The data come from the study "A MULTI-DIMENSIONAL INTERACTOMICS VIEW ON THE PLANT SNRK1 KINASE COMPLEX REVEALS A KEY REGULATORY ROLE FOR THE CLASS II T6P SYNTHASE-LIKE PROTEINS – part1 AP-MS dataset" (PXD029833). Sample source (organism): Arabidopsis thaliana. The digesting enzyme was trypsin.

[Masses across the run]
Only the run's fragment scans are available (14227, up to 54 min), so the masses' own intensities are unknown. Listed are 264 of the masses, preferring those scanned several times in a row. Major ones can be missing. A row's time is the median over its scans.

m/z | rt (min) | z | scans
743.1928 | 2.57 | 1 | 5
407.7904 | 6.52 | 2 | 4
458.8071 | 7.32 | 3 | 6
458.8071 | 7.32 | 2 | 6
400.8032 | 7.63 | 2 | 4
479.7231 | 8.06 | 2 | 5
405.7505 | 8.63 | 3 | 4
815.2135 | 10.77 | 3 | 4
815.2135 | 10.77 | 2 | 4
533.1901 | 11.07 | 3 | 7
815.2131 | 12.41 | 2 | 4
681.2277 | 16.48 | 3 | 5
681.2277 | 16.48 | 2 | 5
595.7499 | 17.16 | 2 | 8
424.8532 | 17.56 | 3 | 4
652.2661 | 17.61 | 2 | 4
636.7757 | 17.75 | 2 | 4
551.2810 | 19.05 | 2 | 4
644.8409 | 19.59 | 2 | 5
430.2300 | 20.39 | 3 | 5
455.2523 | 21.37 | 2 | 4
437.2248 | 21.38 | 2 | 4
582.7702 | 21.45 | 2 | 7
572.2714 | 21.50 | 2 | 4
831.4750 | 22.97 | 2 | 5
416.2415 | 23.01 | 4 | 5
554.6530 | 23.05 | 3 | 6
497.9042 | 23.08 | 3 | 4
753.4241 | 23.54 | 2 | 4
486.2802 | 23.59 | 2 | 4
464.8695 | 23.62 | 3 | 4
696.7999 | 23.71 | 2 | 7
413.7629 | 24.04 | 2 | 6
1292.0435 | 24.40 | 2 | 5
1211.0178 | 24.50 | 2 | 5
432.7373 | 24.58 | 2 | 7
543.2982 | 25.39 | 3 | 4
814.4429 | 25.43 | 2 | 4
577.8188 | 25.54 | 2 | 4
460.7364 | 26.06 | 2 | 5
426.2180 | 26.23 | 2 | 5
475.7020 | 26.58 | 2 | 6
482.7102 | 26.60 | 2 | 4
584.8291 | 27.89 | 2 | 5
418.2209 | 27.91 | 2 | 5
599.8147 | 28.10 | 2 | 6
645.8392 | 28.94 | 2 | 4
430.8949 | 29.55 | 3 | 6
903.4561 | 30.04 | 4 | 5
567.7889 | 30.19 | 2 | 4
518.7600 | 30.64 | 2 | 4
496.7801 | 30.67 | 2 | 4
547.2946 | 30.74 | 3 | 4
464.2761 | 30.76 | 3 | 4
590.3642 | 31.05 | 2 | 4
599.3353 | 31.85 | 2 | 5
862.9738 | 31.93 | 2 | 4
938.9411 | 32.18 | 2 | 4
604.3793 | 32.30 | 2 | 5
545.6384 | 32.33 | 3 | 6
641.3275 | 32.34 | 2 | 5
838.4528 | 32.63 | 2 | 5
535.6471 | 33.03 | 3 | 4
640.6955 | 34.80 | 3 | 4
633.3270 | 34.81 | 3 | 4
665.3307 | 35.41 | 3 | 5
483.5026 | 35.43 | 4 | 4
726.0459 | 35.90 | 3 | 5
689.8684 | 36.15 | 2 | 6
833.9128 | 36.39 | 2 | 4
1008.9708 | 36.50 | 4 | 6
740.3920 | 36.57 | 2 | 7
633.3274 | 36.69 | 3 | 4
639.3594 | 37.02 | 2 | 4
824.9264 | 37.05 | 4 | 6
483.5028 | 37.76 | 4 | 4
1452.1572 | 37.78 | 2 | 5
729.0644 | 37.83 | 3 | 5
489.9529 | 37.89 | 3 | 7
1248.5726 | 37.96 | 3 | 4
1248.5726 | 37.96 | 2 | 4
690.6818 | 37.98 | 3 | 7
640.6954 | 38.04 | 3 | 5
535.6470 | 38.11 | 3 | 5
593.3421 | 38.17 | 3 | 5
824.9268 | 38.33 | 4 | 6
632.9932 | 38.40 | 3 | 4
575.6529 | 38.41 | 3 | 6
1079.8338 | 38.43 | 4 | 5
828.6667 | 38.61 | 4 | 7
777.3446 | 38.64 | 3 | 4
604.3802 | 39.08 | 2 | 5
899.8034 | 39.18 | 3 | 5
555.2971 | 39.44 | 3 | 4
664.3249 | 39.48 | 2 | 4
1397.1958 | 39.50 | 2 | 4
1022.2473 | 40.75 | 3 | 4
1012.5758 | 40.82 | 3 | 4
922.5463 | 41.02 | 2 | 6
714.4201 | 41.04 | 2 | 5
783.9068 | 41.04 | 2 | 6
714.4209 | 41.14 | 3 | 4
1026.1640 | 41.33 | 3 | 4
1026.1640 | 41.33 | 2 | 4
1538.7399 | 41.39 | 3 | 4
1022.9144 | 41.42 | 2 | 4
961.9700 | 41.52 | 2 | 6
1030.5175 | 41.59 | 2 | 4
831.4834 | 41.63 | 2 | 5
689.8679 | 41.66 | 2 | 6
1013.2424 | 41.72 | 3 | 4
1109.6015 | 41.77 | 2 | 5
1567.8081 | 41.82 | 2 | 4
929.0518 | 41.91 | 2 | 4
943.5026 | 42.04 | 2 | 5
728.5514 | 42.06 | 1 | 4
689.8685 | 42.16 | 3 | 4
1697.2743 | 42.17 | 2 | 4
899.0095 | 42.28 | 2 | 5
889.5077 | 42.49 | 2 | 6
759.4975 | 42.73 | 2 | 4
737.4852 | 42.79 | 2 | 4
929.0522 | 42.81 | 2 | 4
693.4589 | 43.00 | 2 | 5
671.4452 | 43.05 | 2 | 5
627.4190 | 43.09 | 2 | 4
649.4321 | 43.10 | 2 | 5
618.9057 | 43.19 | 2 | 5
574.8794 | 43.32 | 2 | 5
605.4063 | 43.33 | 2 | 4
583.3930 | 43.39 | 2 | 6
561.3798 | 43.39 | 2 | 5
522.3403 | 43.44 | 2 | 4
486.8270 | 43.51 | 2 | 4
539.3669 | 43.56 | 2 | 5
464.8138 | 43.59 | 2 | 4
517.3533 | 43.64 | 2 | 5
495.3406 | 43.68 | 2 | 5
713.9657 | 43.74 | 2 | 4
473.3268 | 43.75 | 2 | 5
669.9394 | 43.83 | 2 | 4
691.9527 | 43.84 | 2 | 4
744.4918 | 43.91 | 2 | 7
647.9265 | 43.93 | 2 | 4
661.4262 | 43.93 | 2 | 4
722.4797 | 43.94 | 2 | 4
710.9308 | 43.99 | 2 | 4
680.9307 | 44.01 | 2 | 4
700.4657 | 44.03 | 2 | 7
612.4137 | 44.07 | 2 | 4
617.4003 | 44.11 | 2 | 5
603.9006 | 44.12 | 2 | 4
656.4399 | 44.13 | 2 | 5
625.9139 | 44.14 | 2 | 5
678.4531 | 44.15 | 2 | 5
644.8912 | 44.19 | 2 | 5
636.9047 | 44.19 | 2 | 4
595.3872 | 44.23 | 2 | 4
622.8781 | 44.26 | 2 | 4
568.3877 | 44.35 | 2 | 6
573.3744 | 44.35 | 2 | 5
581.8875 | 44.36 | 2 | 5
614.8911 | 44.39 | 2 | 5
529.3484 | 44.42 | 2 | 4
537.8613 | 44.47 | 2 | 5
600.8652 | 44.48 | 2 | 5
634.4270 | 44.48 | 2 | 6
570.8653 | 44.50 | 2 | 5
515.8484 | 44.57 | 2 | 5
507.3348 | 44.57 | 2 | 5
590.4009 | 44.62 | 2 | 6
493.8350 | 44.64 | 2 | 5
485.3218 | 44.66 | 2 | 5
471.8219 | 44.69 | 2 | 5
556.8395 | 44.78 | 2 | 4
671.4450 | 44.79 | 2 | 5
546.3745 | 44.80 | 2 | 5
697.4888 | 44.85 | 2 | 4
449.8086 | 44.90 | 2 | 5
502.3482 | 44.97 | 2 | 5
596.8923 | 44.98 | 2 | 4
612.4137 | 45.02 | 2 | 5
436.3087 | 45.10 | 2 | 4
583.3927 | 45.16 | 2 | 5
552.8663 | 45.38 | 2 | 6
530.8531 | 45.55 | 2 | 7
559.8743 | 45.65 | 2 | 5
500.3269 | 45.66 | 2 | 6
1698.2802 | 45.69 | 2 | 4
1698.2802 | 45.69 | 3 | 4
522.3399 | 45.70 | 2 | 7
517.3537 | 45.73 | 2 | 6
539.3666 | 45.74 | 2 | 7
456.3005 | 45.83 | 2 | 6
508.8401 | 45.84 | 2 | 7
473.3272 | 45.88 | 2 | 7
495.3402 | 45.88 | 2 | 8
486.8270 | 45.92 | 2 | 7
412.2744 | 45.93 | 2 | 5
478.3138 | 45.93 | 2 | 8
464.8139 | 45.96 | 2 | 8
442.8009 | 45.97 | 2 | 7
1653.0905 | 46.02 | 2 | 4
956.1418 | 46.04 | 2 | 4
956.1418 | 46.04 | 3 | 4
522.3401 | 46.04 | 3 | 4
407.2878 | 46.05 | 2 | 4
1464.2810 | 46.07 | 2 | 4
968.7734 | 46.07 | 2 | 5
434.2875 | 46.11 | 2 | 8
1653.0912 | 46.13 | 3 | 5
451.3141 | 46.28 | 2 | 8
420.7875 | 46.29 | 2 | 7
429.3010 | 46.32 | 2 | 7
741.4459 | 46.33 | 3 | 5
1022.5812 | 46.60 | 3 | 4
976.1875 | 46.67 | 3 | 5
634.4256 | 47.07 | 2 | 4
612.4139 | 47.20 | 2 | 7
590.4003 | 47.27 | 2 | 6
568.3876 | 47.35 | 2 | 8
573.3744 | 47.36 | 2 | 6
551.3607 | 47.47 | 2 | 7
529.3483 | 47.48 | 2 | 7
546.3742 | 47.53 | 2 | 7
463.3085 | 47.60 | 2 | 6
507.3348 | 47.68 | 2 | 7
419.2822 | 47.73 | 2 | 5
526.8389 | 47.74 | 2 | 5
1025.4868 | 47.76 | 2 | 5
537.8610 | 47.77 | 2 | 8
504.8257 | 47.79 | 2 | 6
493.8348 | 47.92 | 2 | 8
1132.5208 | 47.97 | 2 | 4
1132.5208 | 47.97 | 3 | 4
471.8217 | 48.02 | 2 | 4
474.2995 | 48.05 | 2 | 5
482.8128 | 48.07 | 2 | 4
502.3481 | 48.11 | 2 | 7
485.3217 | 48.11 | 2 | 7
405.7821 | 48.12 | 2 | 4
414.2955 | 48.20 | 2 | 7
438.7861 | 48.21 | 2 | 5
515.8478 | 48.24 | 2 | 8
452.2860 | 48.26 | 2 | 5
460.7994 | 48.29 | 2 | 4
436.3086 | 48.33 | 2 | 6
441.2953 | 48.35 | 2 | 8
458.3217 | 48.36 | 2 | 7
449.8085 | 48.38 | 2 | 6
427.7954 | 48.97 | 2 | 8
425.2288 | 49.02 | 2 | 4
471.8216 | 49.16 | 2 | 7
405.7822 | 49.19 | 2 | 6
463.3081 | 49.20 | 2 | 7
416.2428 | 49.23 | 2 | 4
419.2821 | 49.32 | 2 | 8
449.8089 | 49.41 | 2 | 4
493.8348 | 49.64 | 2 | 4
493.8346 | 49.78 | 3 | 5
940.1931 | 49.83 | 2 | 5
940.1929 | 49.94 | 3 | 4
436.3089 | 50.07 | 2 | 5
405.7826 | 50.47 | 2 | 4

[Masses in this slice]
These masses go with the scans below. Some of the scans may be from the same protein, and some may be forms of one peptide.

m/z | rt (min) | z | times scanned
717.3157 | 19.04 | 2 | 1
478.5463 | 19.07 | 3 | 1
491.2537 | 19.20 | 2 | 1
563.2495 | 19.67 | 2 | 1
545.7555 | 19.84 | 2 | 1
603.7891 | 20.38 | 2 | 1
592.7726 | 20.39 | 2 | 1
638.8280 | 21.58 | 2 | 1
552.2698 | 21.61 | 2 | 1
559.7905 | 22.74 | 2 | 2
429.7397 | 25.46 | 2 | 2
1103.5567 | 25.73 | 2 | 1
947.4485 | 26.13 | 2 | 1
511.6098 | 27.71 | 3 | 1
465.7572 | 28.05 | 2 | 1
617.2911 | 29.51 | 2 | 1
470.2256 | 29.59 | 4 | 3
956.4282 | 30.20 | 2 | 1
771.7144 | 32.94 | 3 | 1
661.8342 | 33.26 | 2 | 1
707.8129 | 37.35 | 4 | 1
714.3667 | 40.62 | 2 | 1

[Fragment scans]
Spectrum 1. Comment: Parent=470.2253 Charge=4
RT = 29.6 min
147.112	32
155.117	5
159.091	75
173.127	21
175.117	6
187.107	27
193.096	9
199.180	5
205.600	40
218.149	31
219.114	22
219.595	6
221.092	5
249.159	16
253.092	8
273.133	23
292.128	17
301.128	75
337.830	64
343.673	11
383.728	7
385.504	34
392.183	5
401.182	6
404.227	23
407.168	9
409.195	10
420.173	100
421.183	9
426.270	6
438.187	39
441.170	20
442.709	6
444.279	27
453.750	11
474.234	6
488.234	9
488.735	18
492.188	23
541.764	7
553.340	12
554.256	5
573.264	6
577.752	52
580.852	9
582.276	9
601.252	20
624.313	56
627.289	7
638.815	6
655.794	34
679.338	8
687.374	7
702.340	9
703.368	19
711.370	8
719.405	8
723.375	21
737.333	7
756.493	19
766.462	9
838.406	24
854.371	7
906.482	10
What it could be: none found
Seems to contain ions of: HYHYISTHDVGYWAK (4+), giving y1 147.112, y2 218.149, b2 301.128, y3 404.227, b3 438.187, b4 601.252, y5 624.313, y7 838.406

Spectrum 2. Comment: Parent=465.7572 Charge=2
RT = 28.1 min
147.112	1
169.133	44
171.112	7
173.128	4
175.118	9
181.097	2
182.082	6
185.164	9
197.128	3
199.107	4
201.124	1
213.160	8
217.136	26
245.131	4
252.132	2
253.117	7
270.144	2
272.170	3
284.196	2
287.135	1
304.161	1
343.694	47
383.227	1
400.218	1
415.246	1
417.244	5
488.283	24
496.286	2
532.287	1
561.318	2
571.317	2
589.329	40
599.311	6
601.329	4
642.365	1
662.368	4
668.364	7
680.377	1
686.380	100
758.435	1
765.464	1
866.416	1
What it could be:
  LMPTALER (prob. 0.99)
Source protein: Bifunctional nitrilase/nitrile hydratase NIT4 (NIT4, P46011)
Labelled peaks:
175.118,y1
304.161,y2
417.244,y3
488.283,y4
589.329,y5
686.380,y6
343.694,y6(2+)
245.131,b2
287.135,y2-NH3
400.218,y3-NH3
571.317,y5-H2O
668.364,y6-H2O
217.136,a2
171.112,internal-PT-CO
181.097,internal-PT-H2O
199.107,internal-PT
252.132,internal-PTA-H2O
270.144,internal-PTA
383.227,internal-PTAL

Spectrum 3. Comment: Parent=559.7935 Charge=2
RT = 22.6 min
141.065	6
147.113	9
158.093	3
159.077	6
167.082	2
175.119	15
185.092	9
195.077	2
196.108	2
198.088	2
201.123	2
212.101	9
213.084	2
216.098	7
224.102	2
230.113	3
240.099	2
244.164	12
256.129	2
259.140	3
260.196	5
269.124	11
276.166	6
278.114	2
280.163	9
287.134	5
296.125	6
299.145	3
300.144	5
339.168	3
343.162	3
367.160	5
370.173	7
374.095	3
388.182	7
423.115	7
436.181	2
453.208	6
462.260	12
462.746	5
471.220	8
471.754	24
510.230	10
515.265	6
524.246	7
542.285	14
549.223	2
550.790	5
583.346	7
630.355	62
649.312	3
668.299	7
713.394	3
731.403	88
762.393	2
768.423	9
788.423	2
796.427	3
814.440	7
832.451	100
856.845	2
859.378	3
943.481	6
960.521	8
What it could be:
  ASQTTAPSVTR (prob. 0.99)
Source protein: Ubiquitin domain-containing protein DSK2b (DSK2B, Q9SII8)
Labelled peaks:
175.119,y1
276.166,y2
280.163,y5(2+)
630.355,y6
731.403,y7
832.451,y8
159.077,b2
287.134,b3
388.182,b4
158.093,y1-NH3
713.394,y7-H2O
814.440,y8-H2O
943.481,y9-NH3
471.754,y9-H2O(2+)
515.265,y10-H2O(2+)
141.065,b2-H2O
269.124,b3-H2O
370.173,b4-H2O
471.220,b5-H2O
259.140,a3
550.790,prec-H2O(2+)
167.082,internal-PS-H2O
185.092,internal-PS
198.088,internal-SQ-H2O
201.123,internal-VT
212.101,internal-QT-H2O
216.098,internal-SQ
230.113,internal-QT
256.129,internal-APS

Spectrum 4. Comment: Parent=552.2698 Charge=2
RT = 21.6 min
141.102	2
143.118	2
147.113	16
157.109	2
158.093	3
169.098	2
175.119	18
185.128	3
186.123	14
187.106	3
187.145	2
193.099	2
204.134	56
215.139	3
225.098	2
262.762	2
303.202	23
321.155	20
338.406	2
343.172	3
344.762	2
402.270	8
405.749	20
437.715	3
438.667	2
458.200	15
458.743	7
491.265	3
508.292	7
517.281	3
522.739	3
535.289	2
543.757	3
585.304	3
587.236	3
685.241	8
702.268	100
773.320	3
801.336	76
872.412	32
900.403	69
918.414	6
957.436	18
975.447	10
What it could be:
  RGEDEDVVGK (prob. 0.99)
Source protein: Protein CHROMATIN REMODELING 19 (ETL1, Q9ZUL5)
Labelled peaks:
147.113,y1
204.134,y2
303.202,y3
402.270,y4
343.172,b3
458.200,b4
587.236,b5
702.268,b6
801.336,b7
900.403,b8
186.123,y2-H2O
187.106,y2-NH3
685.241,b6-NH3
872.412,a8
543.757,prec-NH3(2+)

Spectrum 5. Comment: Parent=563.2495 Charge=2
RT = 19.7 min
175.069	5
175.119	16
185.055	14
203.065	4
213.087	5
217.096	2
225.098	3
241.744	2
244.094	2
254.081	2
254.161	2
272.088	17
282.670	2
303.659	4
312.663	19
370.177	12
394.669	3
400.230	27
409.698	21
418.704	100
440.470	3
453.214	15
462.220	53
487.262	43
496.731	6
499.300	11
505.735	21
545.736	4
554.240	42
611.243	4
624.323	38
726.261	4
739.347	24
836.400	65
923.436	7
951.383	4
What it could be:
  DSSPDHSPQR (prob. 0.99)
Source protein: Protein RDM16 (RDM16, Q9C7E7)
Labelled peaks:
175.119,y1
400.230,y3
487.262,y4
624.323,y5
312.663,y5(2+)
739.347,y6
370.177,y6(2+)
836.400,y7
418.704,y7(2+)
923.436,y8
462.220,y8(2+)
505.735,y9(2+)
203.065,b2
726.261,b7
951.383,b9
303.659,y5-H2O(2+)
409.698,y7-H2O(2+)
453.214,y8-H2O(2+)
496.731,y9-H2O(2+)
185.055,b2-H2O
272.088,b3-H2O
175.069,a2
554.240,prec-H2O(2+)
213.087,internal-PD
225.098,internal-HS

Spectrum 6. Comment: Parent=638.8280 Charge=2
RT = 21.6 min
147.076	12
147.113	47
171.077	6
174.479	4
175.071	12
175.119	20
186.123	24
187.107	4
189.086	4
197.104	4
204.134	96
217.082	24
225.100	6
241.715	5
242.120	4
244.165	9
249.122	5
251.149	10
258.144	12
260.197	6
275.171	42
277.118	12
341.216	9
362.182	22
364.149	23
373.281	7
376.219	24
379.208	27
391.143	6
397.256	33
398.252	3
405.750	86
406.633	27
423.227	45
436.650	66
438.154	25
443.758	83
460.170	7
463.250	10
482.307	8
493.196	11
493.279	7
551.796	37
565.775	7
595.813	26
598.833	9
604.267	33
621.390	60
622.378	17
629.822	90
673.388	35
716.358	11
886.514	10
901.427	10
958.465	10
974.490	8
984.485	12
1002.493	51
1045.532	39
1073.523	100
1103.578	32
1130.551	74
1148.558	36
What it could be:
  SSTDGRPLSTAGK (prob. 0.99)
Source protein: Protein RDM16 (RDM16, Q9C7E7)
Labelled peaks:
147.113,y1
204.134,y2
275.171,y3
376.219,y4
463.250,y5
673.388,y7
886.514,y9
443.758,y9(2+)
551.796,y11(2+)
175.071,b2
391.143,b4
604.267,b6
901.427,b9
1002.493,b10
1073.523,b11
1130.551,b12
565.775,b12(2+)
186.123,y2-H2O
187.107,y2-NH3
258.144,y3-NH3
147.076,a2
974.490,a10
1045.532,a11
629.822,prec-H2O(2+)
171.077,internal-ST-H2O
189.086,internal-ST
217.082,internal-TD

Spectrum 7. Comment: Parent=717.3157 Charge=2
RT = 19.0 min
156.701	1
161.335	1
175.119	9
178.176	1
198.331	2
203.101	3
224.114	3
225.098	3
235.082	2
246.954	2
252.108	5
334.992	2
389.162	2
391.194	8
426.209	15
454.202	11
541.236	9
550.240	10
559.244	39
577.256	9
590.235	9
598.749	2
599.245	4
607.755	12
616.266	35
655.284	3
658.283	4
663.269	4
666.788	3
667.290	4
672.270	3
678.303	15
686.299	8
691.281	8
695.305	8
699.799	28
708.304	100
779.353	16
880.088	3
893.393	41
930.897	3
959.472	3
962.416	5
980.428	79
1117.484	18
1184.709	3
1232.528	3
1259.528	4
What it could be:
  TTNHSNTTGESER (prob. 0.99)
Source protein: Calcium-binding site protein (At2g41730, O22947)
Labelled peaks:
175.119,y1
391.194,y3
577.256,y5
678.303,y6
779.353,y7
893.393,y8
980.428,y9
1117.484,y10
559.244,y10(2+)
616.266,y11(2+)
666.788,y12(2+)
203.101,b2
454.202,b4
541.236,b5
655.284,b6
1259.528,b12
962.416,y9-H2O
550.240,y10-H2O(2+)
607.755,y11-NH3(2+)
658.283,y12-NH3(2+)
426.209,a4
708.304,prec-H2O(2+)
224.114,internal-NH-CO
225.098,internal-HS
252.108,internal-NH
667.290,y12(2+)+i

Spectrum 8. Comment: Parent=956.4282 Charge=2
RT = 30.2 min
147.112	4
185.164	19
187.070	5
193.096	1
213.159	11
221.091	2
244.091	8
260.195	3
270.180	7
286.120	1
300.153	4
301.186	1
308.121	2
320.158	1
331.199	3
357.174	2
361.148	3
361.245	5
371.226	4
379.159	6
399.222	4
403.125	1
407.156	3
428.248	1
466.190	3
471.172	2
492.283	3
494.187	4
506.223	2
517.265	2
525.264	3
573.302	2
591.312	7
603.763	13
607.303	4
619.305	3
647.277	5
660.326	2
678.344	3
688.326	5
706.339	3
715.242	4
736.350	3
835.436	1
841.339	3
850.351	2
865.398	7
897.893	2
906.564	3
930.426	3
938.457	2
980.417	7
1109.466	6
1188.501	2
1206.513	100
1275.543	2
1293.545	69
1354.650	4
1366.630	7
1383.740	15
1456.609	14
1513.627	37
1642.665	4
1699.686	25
What it could be:
  VLGEGYSPEDEEDMTIK (prob. 0.99)
Source protein: 110 kDa U5 small nuclear ribonucleoprotein component CLO (CLO, Q9LNC5) (or a close relative)
Labelled peaks:
147.112,y1
260.195,y2
361.245,y3
492.283,y4
607.303,y5
736.350,y6
865.398,y7
980.417,y8
1109.466,y9
1206.513,y10
603.763,y10(2+)
1293.545,y11
647.277,y11(2+)
1456.609,y12
1513.627,y13
1642.665,y14
1699.686,y15
850.351,y15(2+)
213.159,b2
270.180,b3
399.222,b4
619.305,b6
706.339,b7
1188.501,y10-H2O
1275.543,y11-H2O
841.339,y15-H2O(2+)
897.893,y16-H2O(2+)
688.326,b7-H2O
185.164,a2
371.226,a4
591.312,a6
678.344,a7
187.070,internal-GE
193.096,internal-GY-CO
221.091,internal-GY
244.091,internal-GEG
300.153,internal-LGE
308.121,internal-GYS
357.174,internal-LGEG
407.156,internal-GEGY
471.172,internal-PEDE
715.242,internal-PEDEED

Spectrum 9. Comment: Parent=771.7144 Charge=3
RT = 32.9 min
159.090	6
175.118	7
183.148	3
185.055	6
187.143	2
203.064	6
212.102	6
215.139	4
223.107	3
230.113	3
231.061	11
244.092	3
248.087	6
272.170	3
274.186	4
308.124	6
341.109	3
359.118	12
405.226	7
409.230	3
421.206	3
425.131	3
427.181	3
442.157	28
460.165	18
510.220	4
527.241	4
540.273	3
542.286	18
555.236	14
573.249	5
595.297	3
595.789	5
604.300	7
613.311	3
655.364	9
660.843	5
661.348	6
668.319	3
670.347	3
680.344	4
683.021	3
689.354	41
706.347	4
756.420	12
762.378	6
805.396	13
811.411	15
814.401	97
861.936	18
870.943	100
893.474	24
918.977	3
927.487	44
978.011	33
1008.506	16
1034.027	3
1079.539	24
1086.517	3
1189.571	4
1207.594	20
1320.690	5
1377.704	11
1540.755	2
What it could be:
  DDQTLLSYGLQADHTIHMVR (prob. 0.99)
Source protein: Ubiquitin domain-containing protein DSK2b (DSK2B, Q9SII8)
Labelled peaks:
175.118,y1
274.186,y2
405.226,y3
542.286,y4
655.364,y5
756.420,y6
893.474,y7
1008.506,y8
1079.539,y9
540.273,y9(2+)
1207.594,y10
604.300,y10(2+)
1320.690,y11
660.843,y11(2+)
1377.704,y12
689.354,y12(2+)
1540.755,y13
814.401,y14(2+)
870.943,y15(2+)
927.487,y16(2+)
978.011,y17(2+)
231.061,b2
359.118,b3
460.165,b4
573.249,b5
595.297,y10-H2O(2+)
595.789,y10-NH3(2+)
680.344,y12-H2O(2+)
762.378,y13-NH3(2+)
805.396,y14-H2O(2+)
861.936,y15-H2O(2+)
918.977,y16-NH3(2+)
341.109,b3-H2O
442.157,b4-H2O
555.236,b5-H2O
668.319,b6-H2O
203.064,a2
187.143,internal-TL-CO
212.102,internal-QT-H2O
215.139,internal-TL
230.113,internal-QT
244.092,internal-DQ
308.124,internal-SYG
421.206,internal-LSYG
661.348,y11(2+)+i

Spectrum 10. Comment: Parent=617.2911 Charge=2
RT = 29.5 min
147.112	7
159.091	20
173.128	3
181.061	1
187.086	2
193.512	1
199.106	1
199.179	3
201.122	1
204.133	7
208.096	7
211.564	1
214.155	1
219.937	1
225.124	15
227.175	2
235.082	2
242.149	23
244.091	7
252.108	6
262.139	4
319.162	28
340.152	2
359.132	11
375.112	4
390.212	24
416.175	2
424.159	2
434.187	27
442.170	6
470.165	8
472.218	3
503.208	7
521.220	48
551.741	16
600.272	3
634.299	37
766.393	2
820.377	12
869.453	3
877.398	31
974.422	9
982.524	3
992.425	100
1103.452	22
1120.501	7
What it could be:
  LQDGWLSN(+0.98)GDK (prob. 0.99)
Source protein: Peptidyl-prolyl cis-trans isomerase (At1g26550, A0A178WE75)
Labelled peaks:
147.112,y1
262.139,y2
319.162,y3
434.187,y4
521.220,y5
634.299,y6
820.377,y7
877.398,y8
992.425,y9
1120.501,y10
242.149,b2
600.272,b5
416.175,y4-H2O
503.208,y5-H2O
252.108,y5-H2O(2+)
974.422,y9-H2O
1103.452,y10-NH3
551.741,y10-H2O(2+)
225.124,b2-NH3
340.152,b3-NH3
214.155,a2
173.128,internal-LS-CO
201.122,internal-LS
244.091,internal-QD
359.132,internal-DGW
375.112,internal-SN(+0.98)GD
472.218,internal-DGWL
159.091,Imm-W

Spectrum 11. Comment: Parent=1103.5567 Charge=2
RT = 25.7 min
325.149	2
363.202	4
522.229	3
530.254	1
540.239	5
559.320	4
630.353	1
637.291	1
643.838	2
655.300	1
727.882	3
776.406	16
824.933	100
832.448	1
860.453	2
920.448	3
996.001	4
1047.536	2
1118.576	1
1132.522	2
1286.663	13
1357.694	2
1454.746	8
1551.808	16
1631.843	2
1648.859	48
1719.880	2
What it could be:
  GSAPSSAPPPAPAASQTTAPSVTR (prob. 0.99)
Source protein: Ubiquitin domain-containing protein DSK2b (DSK2B, Q9SII8)
Labelled peaks:
559.320,y5
630.353,y6
832.448,y8
1047.536,y10
1118.576,y11
1286.663,y13
643.838,y13(2+)
1357.694,y14
1454.746,y15
727.882,y15(2+)
1551.808,y16
776.406,y16(2+)
1648.859,y17
824.933,y17(2+)
1719.880,y18
860.453,y18(2+)
996.001,y21(2+)
655.300,b8
920.448,b11
1631.843,y17-NH3
540.239,b7-H2O
637.291,b8-H2O
363.202,internal-APPP

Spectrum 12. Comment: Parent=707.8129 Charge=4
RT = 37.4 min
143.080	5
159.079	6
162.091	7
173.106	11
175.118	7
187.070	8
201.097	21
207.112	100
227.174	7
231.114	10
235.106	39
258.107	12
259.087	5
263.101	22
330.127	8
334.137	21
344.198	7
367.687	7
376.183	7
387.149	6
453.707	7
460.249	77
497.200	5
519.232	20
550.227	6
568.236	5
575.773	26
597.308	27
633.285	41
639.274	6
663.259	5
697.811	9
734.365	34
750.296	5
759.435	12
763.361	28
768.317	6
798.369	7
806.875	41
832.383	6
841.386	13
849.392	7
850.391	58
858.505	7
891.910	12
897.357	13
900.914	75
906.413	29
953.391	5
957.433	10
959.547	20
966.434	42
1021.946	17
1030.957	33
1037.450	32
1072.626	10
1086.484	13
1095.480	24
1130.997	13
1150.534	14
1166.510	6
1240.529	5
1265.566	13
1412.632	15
What it could be:
  SFFDAAEEMTSSLFDIMGDHHPSTR (prob. 0.99)
Source protein: Mal d 1-associated protein (C24_LOCUS9888, A0A5S9X4G4)
Labelled peaks:
175.118,y1
460.249,y4
597.308,y5
734.365,y6
367.687,y6(2+)
849.392,y7
906.413,y8
453.707,y8(2+)
1037.450,y9
519.232,y9(2+)
1150.534,y10
575.773,y10(2+)
1265.566,y11
633.285,y11(2+)
1412.632,y12
763.361,y13(2+)
806.875,y14(2+)
850.391,y15(2+)
900.914,y16(2+)
966.434,y17(2+)
1030.957,y18(2+)
1095.480,y19(2+)
1130.997,y20(2+)
1166.510,y21(2+)
235.106,b2
497.200,b4
568.236,b5
639.274,b6
768.317,b7
897.357,b8
697.811,y12-H2O(2+)
798.369,y14-NH3(2+)
841.386,y15-H2O(2+)
891.910,y16-H2O(2+)
957.433,y17-H2O(2+)
1021.946,y18-H2O(2+)
550.227,b5-H2O
207.112,a2
143.080,internal-AA
187.070,internal-DA
258.107,internal-DAA
263.101,internal-FD
330.127,internal-AEE
334.137,internal-FDA
376.183,internal-LFD
387.149,internal-DAAE

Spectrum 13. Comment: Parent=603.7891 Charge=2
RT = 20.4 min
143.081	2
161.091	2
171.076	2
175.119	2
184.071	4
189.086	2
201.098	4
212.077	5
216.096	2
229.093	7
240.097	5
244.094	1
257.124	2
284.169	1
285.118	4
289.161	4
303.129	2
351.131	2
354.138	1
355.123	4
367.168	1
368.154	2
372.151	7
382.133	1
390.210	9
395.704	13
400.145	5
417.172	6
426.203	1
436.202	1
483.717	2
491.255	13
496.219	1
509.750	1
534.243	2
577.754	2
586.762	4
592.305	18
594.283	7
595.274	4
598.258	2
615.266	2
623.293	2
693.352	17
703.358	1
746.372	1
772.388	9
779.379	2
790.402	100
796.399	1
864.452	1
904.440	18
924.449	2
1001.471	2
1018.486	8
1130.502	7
What it could be:
  STNNPTTTTNR (prob. 0.99)
Source protein: GTP-binding protein At2g22870 (EMB2001, O81004)
Labelled peaks:
175.119,y1
289.161,y2
390.210,y3
491.255,y4
592.305,y5
693.352,y6
790.402,y7
395.704,y7(2+)
904.440,y8
1018.486,y9
509.750,y9(2+)
189.086,b2
303.129,b3
417.172,b4
615.266,b6
772.388,y7-H2O
1001.471,y9-NH3
171.076,b2-H2O
285.118,b3-H2O
400.145,b4-NH3
496.219,b5-H2O
161.091,a2
595.274,prec-NH3(2+)
201.098,internal-NN-CO
216.096,internal-TN
229.093,internal-NN

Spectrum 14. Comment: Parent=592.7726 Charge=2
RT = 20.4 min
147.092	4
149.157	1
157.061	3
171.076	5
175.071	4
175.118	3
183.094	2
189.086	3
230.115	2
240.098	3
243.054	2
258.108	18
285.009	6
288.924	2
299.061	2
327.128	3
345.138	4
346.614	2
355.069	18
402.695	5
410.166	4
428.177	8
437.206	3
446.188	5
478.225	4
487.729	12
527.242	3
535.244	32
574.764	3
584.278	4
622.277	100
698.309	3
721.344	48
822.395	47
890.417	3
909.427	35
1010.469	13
What it could be:
  SSTSTVSGSSER (prob. 0.99)
Source protein: Mediator-associated protein 2 (At5g64680, F4KF27)
Labelled peaks:
175.118,y1
478.225,y4
535.244,y5
622.277,y6
721.344,y7
822.395,y8
909.427,y9
1010.469,y10
175.071,b2
402.695,y8-H2O(2+)
157.061,b2-H2O
258.108,b3-H2O
345.138,b4-H2O
446.188,b5-H2O
171.076,internal-ST-H2O
189.086,internal-ST

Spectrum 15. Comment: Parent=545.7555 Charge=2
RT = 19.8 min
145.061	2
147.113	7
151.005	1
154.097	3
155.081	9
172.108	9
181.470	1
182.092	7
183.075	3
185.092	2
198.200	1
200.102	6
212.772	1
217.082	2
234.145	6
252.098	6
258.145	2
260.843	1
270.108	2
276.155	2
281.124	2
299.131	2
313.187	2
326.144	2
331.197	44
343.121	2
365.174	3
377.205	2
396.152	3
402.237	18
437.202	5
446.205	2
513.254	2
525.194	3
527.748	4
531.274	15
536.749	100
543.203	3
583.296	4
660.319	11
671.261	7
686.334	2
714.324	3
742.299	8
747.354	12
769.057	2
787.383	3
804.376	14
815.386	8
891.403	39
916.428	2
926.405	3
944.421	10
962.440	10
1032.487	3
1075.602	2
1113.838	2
What it could be:
  QASGSEEAPSK (prob. 0.99)
Source protein: Peptidyl-prolyl cis-trans isomerase (At1g26550, A0A178WE75)
Labelled peaks:
147.113,y1
234.145,y2
331.197,y3
402.237,y4
531.274,y5
660.319,y6
747.354,y7
804.376,y8
891.403,y9
446.205,y9(2+)
962.440,y10
200.102,b2
313.187,y3-H2O
365.174,y7-H2O(2+)
437.202,y9-H2O(2+)
944.421,y10-H2O
182.092,b2-H2O
183.075,b2-NH3
270.108,b3-NH3
326.144,b4-H2O
543.203,b6-NH3
671.261,b7-H2O
742.299,b8-H2O
172.108,a2
536.749,prec-H2O(2+)
145.061,internal-SG
185.092,internal-PS
217.082,internal-SE

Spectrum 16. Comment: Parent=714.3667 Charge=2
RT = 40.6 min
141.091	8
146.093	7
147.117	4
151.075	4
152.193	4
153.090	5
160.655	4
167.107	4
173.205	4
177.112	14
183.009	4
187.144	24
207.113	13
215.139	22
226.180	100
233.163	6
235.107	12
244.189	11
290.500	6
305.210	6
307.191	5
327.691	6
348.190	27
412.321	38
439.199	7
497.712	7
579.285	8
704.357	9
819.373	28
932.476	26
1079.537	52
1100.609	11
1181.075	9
What it could be: no reliable match

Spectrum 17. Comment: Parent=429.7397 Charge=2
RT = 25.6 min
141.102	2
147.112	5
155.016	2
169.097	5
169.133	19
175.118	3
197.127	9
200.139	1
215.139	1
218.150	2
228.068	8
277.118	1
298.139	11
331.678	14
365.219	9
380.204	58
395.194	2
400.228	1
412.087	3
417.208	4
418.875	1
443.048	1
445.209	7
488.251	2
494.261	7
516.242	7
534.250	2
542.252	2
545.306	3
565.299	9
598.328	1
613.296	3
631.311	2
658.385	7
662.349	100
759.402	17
What it could be:
  VPPAEFAK (prob. 0.99)
Source protein: Peptidyl-prolyl cis-trans isomerase (At1g26550, A0A178WE75)
Labelled peaks:
147.112,y1
218.150,y2
565.299,y5
662.349,y6
331.678,y6(2+)
759.402,y7
380.204,y7(2+)
197.127,b2
365.219,b4
494.261,b5
200.139,y2-H2O
169.133,a2
141.102,internal-PA-CO
169.097,internal-PA
277.118,internal-EF
298.139,internal-PAE
395.194,internal-PPAE
445.209,internal-PAEF
516.242,internal-PAEFA
613.296,internal-PPAEFA

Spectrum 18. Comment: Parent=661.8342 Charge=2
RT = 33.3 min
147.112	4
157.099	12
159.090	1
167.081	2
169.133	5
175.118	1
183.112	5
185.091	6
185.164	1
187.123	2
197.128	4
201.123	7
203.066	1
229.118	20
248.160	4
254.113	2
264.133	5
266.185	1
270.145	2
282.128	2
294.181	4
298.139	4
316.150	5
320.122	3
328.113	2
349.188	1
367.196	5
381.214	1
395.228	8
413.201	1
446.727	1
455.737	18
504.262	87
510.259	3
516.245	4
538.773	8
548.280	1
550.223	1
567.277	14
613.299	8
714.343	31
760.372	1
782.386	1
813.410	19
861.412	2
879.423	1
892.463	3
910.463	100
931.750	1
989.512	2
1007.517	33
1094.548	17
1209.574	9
What it could be:
  LDSPPVFGDFTK (prob. 0.99)
Source protein: a variant or close relative of Calcium-binding site protein (At2g41730, O22947)
Labelled peaks:
147.112,y1
248.160,y2
395.228,y3
567.277,y5
714.343,y6
910.463,y8
455.737,y8(2+)
1007.517,y9
504.262,y9(2+)
1094.548,y10
1209.574,y11
229.118,b2
316.150,b3
413.201,b4
510.259,b5
813.410,b8
892.463,y8-H2O
446.727,y8-H2O(2+)
989.512,y9-H2O
538.773,y10-H2O(2+)
298.139,b3-H2O
201.123,a2
157.099,internal-SP-CO
167.081,internal-SP-H2O
169.133,internal-PV-CO
185.091,internal-SP
197.128,internal-PV
203.066,internal-DS
294.181,internal-PPV
320.122,internal-FGD
381.214,internal-SPPV
516.245,internal-PVFGD
613.299,internal-PPVFGD

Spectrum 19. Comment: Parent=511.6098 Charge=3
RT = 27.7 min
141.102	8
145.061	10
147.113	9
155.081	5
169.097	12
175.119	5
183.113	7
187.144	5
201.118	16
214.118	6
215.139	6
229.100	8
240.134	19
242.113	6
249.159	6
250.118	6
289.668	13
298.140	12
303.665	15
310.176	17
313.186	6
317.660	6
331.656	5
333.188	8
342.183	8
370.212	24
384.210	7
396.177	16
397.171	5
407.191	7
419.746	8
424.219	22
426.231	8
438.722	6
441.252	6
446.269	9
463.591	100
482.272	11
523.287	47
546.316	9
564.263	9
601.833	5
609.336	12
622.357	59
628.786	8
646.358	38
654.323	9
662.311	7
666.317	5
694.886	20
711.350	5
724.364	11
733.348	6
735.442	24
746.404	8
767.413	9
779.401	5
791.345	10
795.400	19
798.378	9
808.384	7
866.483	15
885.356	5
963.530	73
What it could be:
  SGPAEKPMIVVNYK (prob. 0.99)
Source protein: Heat shock 70 kDa protein 3 (HSP70-3, O65719)
Labelled peaks:
147.113,y1
310.176,y2
424.219,y3
523.287,y4
622.357,y5
735.442,y6
866.483,y7
963.530,y8
482.272,y8(2+)
546.316,y9(2+)
646.358,y11(2+)
694.886,y12(2+)
463.591,y12(3+)
145.061,b2
242.113,b3
798.378,b8
407.191,y3-NH3
601.833,y10-H2O(2+)
214.118,a3
141.102,internal-PA-CO
155.081,internal-GP
169.097,internal-PA
229.100,internal-PM
298.140,internal-PAE
313.186,internal-VVN
342.183,internal-PMI
441.252,internal-PMIV

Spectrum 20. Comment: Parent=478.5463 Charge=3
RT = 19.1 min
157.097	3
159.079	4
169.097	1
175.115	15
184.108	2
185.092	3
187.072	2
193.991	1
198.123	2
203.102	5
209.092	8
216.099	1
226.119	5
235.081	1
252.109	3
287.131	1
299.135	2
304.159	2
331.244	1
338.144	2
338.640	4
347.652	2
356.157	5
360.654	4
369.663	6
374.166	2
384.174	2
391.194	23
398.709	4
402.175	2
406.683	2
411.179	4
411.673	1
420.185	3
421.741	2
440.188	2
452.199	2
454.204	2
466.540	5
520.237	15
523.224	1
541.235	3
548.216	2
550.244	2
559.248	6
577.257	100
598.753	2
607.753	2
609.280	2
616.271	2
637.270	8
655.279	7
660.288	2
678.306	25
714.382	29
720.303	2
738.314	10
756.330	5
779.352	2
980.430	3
The same neutral mass as scan 7, in a different charge state and at about the same time. The peaks in common include that scan's b6, y3, y5, y6, y7, y9, y10(2+) and y11(2+).
What it could be:
  TTNHSNTTGESER (prob. 0.99)
Source protein: Calcium-binding site protein (At2g41730, O22947)
Labelled peaks:
304.159,y2
391.194,y3
520.237,y4
577.257,y5
678.306,y6
779.352,y7
980.430,y9
559.248,y10(2+)
616.271,y11(2+)
411.179,y11(3+)
203.102,b2
454.204,b4
541.235,b5
655.279,b6
756.330,b7
287.131,y2-NH3
374.166,y3-NH3
252.109,y4-NH3(2+)
660.288,y6-H2O
550.244,y10-H2O(2+)
607.753,y11-NH3(2+)
185.092,b2-H2O
299.135,b3-H2O
523.224,b5-H2O
637.270,b6-H2O
738.314,b7-H2O
369.663,b7-H2O(2+)
420.185,b8-H2O(2+)
187.072,internal-GE
216.099,internal-TN
440.188,internal-TNHS

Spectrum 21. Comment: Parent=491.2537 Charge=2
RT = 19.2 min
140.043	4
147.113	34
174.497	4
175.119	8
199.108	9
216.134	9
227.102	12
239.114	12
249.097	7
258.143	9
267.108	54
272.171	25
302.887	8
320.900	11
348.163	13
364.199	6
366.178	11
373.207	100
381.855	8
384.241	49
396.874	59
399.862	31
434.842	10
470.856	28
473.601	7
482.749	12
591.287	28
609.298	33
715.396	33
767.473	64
What it could be:
  HEVKDPEK (prob. 0.85)
Source protein: Phytochrome C (PHYC, P14714)
Labelled peaks:
147.113,y1
373.207,y3
715.396,y6
267.108,b2
366.178,b3
609.298,b5
258.143,y2-H2O
249.097,b2-H2O
348.163,b3-H2O
591.287,b5-H2O
239.114,a2
199.108,internal-PE-CO
227.102,internal-PE

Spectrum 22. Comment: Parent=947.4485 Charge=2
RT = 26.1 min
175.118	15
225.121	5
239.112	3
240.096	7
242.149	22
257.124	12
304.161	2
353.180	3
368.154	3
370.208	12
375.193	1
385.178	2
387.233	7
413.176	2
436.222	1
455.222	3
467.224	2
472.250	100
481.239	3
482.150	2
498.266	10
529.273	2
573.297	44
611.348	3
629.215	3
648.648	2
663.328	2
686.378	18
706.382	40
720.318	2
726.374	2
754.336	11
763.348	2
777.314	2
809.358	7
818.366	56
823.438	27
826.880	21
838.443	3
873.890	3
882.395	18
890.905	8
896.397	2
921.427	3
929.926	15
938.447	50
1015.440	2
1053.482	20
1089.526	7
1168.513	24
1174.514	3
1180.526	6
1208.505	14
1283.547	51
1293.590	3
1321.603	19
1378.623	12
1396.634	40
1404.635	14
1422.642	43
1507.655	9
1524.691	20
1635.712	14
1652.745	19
What it could be:
  LQQQLDDDDHLTPAER (prob. 0.99)
Source protein: Uncharacterized protein (AXX17_At1g17580, A0A178WL35)
Labelled peaks:
175.118,y1
304.161,y2
375.193,y3
472.250,y4
573.297,y5
686.378,y6
823.438,y7
1053.482,y9
1168.513,y10
1283.547,y11
1396.634,y12
1524.691,y13
1652.745,y14
826.880,y14(2+)
890.905,y15(2+)
242.149,b2
370.208,b3
498.266,b4
611.348,b5
726.374,b6
1208.505,b10
1321.603,b11
1422.642,b12
455.222,y4-NH3
921.427,y8-NH3
1378.623,y12-H2O
1507.655,y13-NH3
754.336,y13-NH3(2+)
1635.712,y14-NH3
818.366,y14-NH3(2+)
882.395,y15-NH3(2+)
225.121,b2-NH3
353.180,b3-NH3
481.239,b4-NH3
1404.635,b12-H2O
1180.526,a10
938.447,prec-H2O(2+)
257.124,internal-QQ
385.178,internal-QQQ
467.224,internal-DHLT

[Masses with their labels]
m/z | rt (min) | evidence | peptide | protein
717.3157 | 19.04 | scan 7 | TTNHSNTTGESER | Calcium-binding site protein (O22947)
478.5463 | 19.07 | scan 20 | TTNHSNTTGESER | Calcium-binding site protein (O22947)
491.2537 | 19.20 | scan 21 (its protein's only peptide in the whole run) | HEVKDPEK | PHYC (rests on one peptide)
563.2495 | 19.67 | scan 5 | DSSPDHSPQR | RDM16
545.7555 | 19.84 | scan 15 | QASGSEEAPSK | Peptidyl-prolyl cis-trans isomerase (A0A178WE75)
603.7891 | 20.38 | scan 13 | STNNPTTTTNR | EMB2001
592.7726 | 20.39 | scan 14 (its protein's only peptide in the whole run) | SSTSTVSGSSER | At5g64680 (rests on one peptide)
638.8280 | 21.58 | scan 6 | SSTDGRPLSTAGK | RDM16
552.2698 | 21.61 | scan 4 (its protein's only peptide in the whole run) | RGEDEDVVGK | ETL1 (rests on one peptide)
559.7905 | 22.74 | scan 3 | ASQTTAPSVTR | DSK2B
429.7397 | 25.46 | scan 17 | VPPAEFAK | Peptidyl-prolyl cis-trans isomerase (A0A178WE75)
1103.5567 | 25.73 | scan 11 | GSAPSSAPPPAPAASQTTAPSVTR | DSK2B
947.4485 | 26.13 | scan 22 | LQQQLDDDDHLTPAER | Uncharacterized protein (A0A178WL35)
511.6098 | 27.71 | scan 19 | SGPAEKPMIVVNYK | HSP70-3
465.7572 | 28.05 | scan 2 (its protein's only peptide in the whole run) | LMPTALER | NIT4 (rests on one peptide)
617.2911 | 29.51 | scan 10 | LQDGWLSN(+0.98)GDK | Peptidyl-prolyl cis-trans isomerase (A0A178WE75)
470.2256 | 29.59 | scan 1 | not assigned | -
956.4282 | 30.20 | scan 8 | VLGEGYSPEDEEDMTIK | CLO (or a close relative)
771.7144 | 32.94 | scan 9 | DDQTLLSYGLQADHTIHMVR | DSK2B
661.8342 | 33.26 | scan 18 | LDSPPVFGDFTK | a variant or close relative of Calcium-binding site protein (O22947)
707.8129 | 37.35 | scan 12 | SFFDAAEEMTSSLFDIMGDHHPSTR | Mal d 1-associated protein (A0A5S9X4G4)
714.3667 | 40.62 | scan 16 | not assigned | -

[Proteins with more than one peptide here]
- Scans 3, 9 and 11: 3 peptides of Ubiquitin domain-containing protein DSK2b (DSK2B, Q9SII8). These scans cover residues 69-112 of its 551 residues.
- Scans 5 and 6: 2 peptides of Protein RDM16 (RDM16, Q9C7E7). These scans cover residues 17-26 and 206-218 of its 786 residues.
- Scans 7, 18 and 20: 2 peptides of Calcium-binding site protein (At2g41730, O22947) or of its close relatives.
- Scans 10, 15 and 17: 3 peptides of Peptidyl-prolyl cis-trans isomerase (At1g26550, A0A178WE75). These scans cover residues 15-25 and 63-81 of its 142 residues.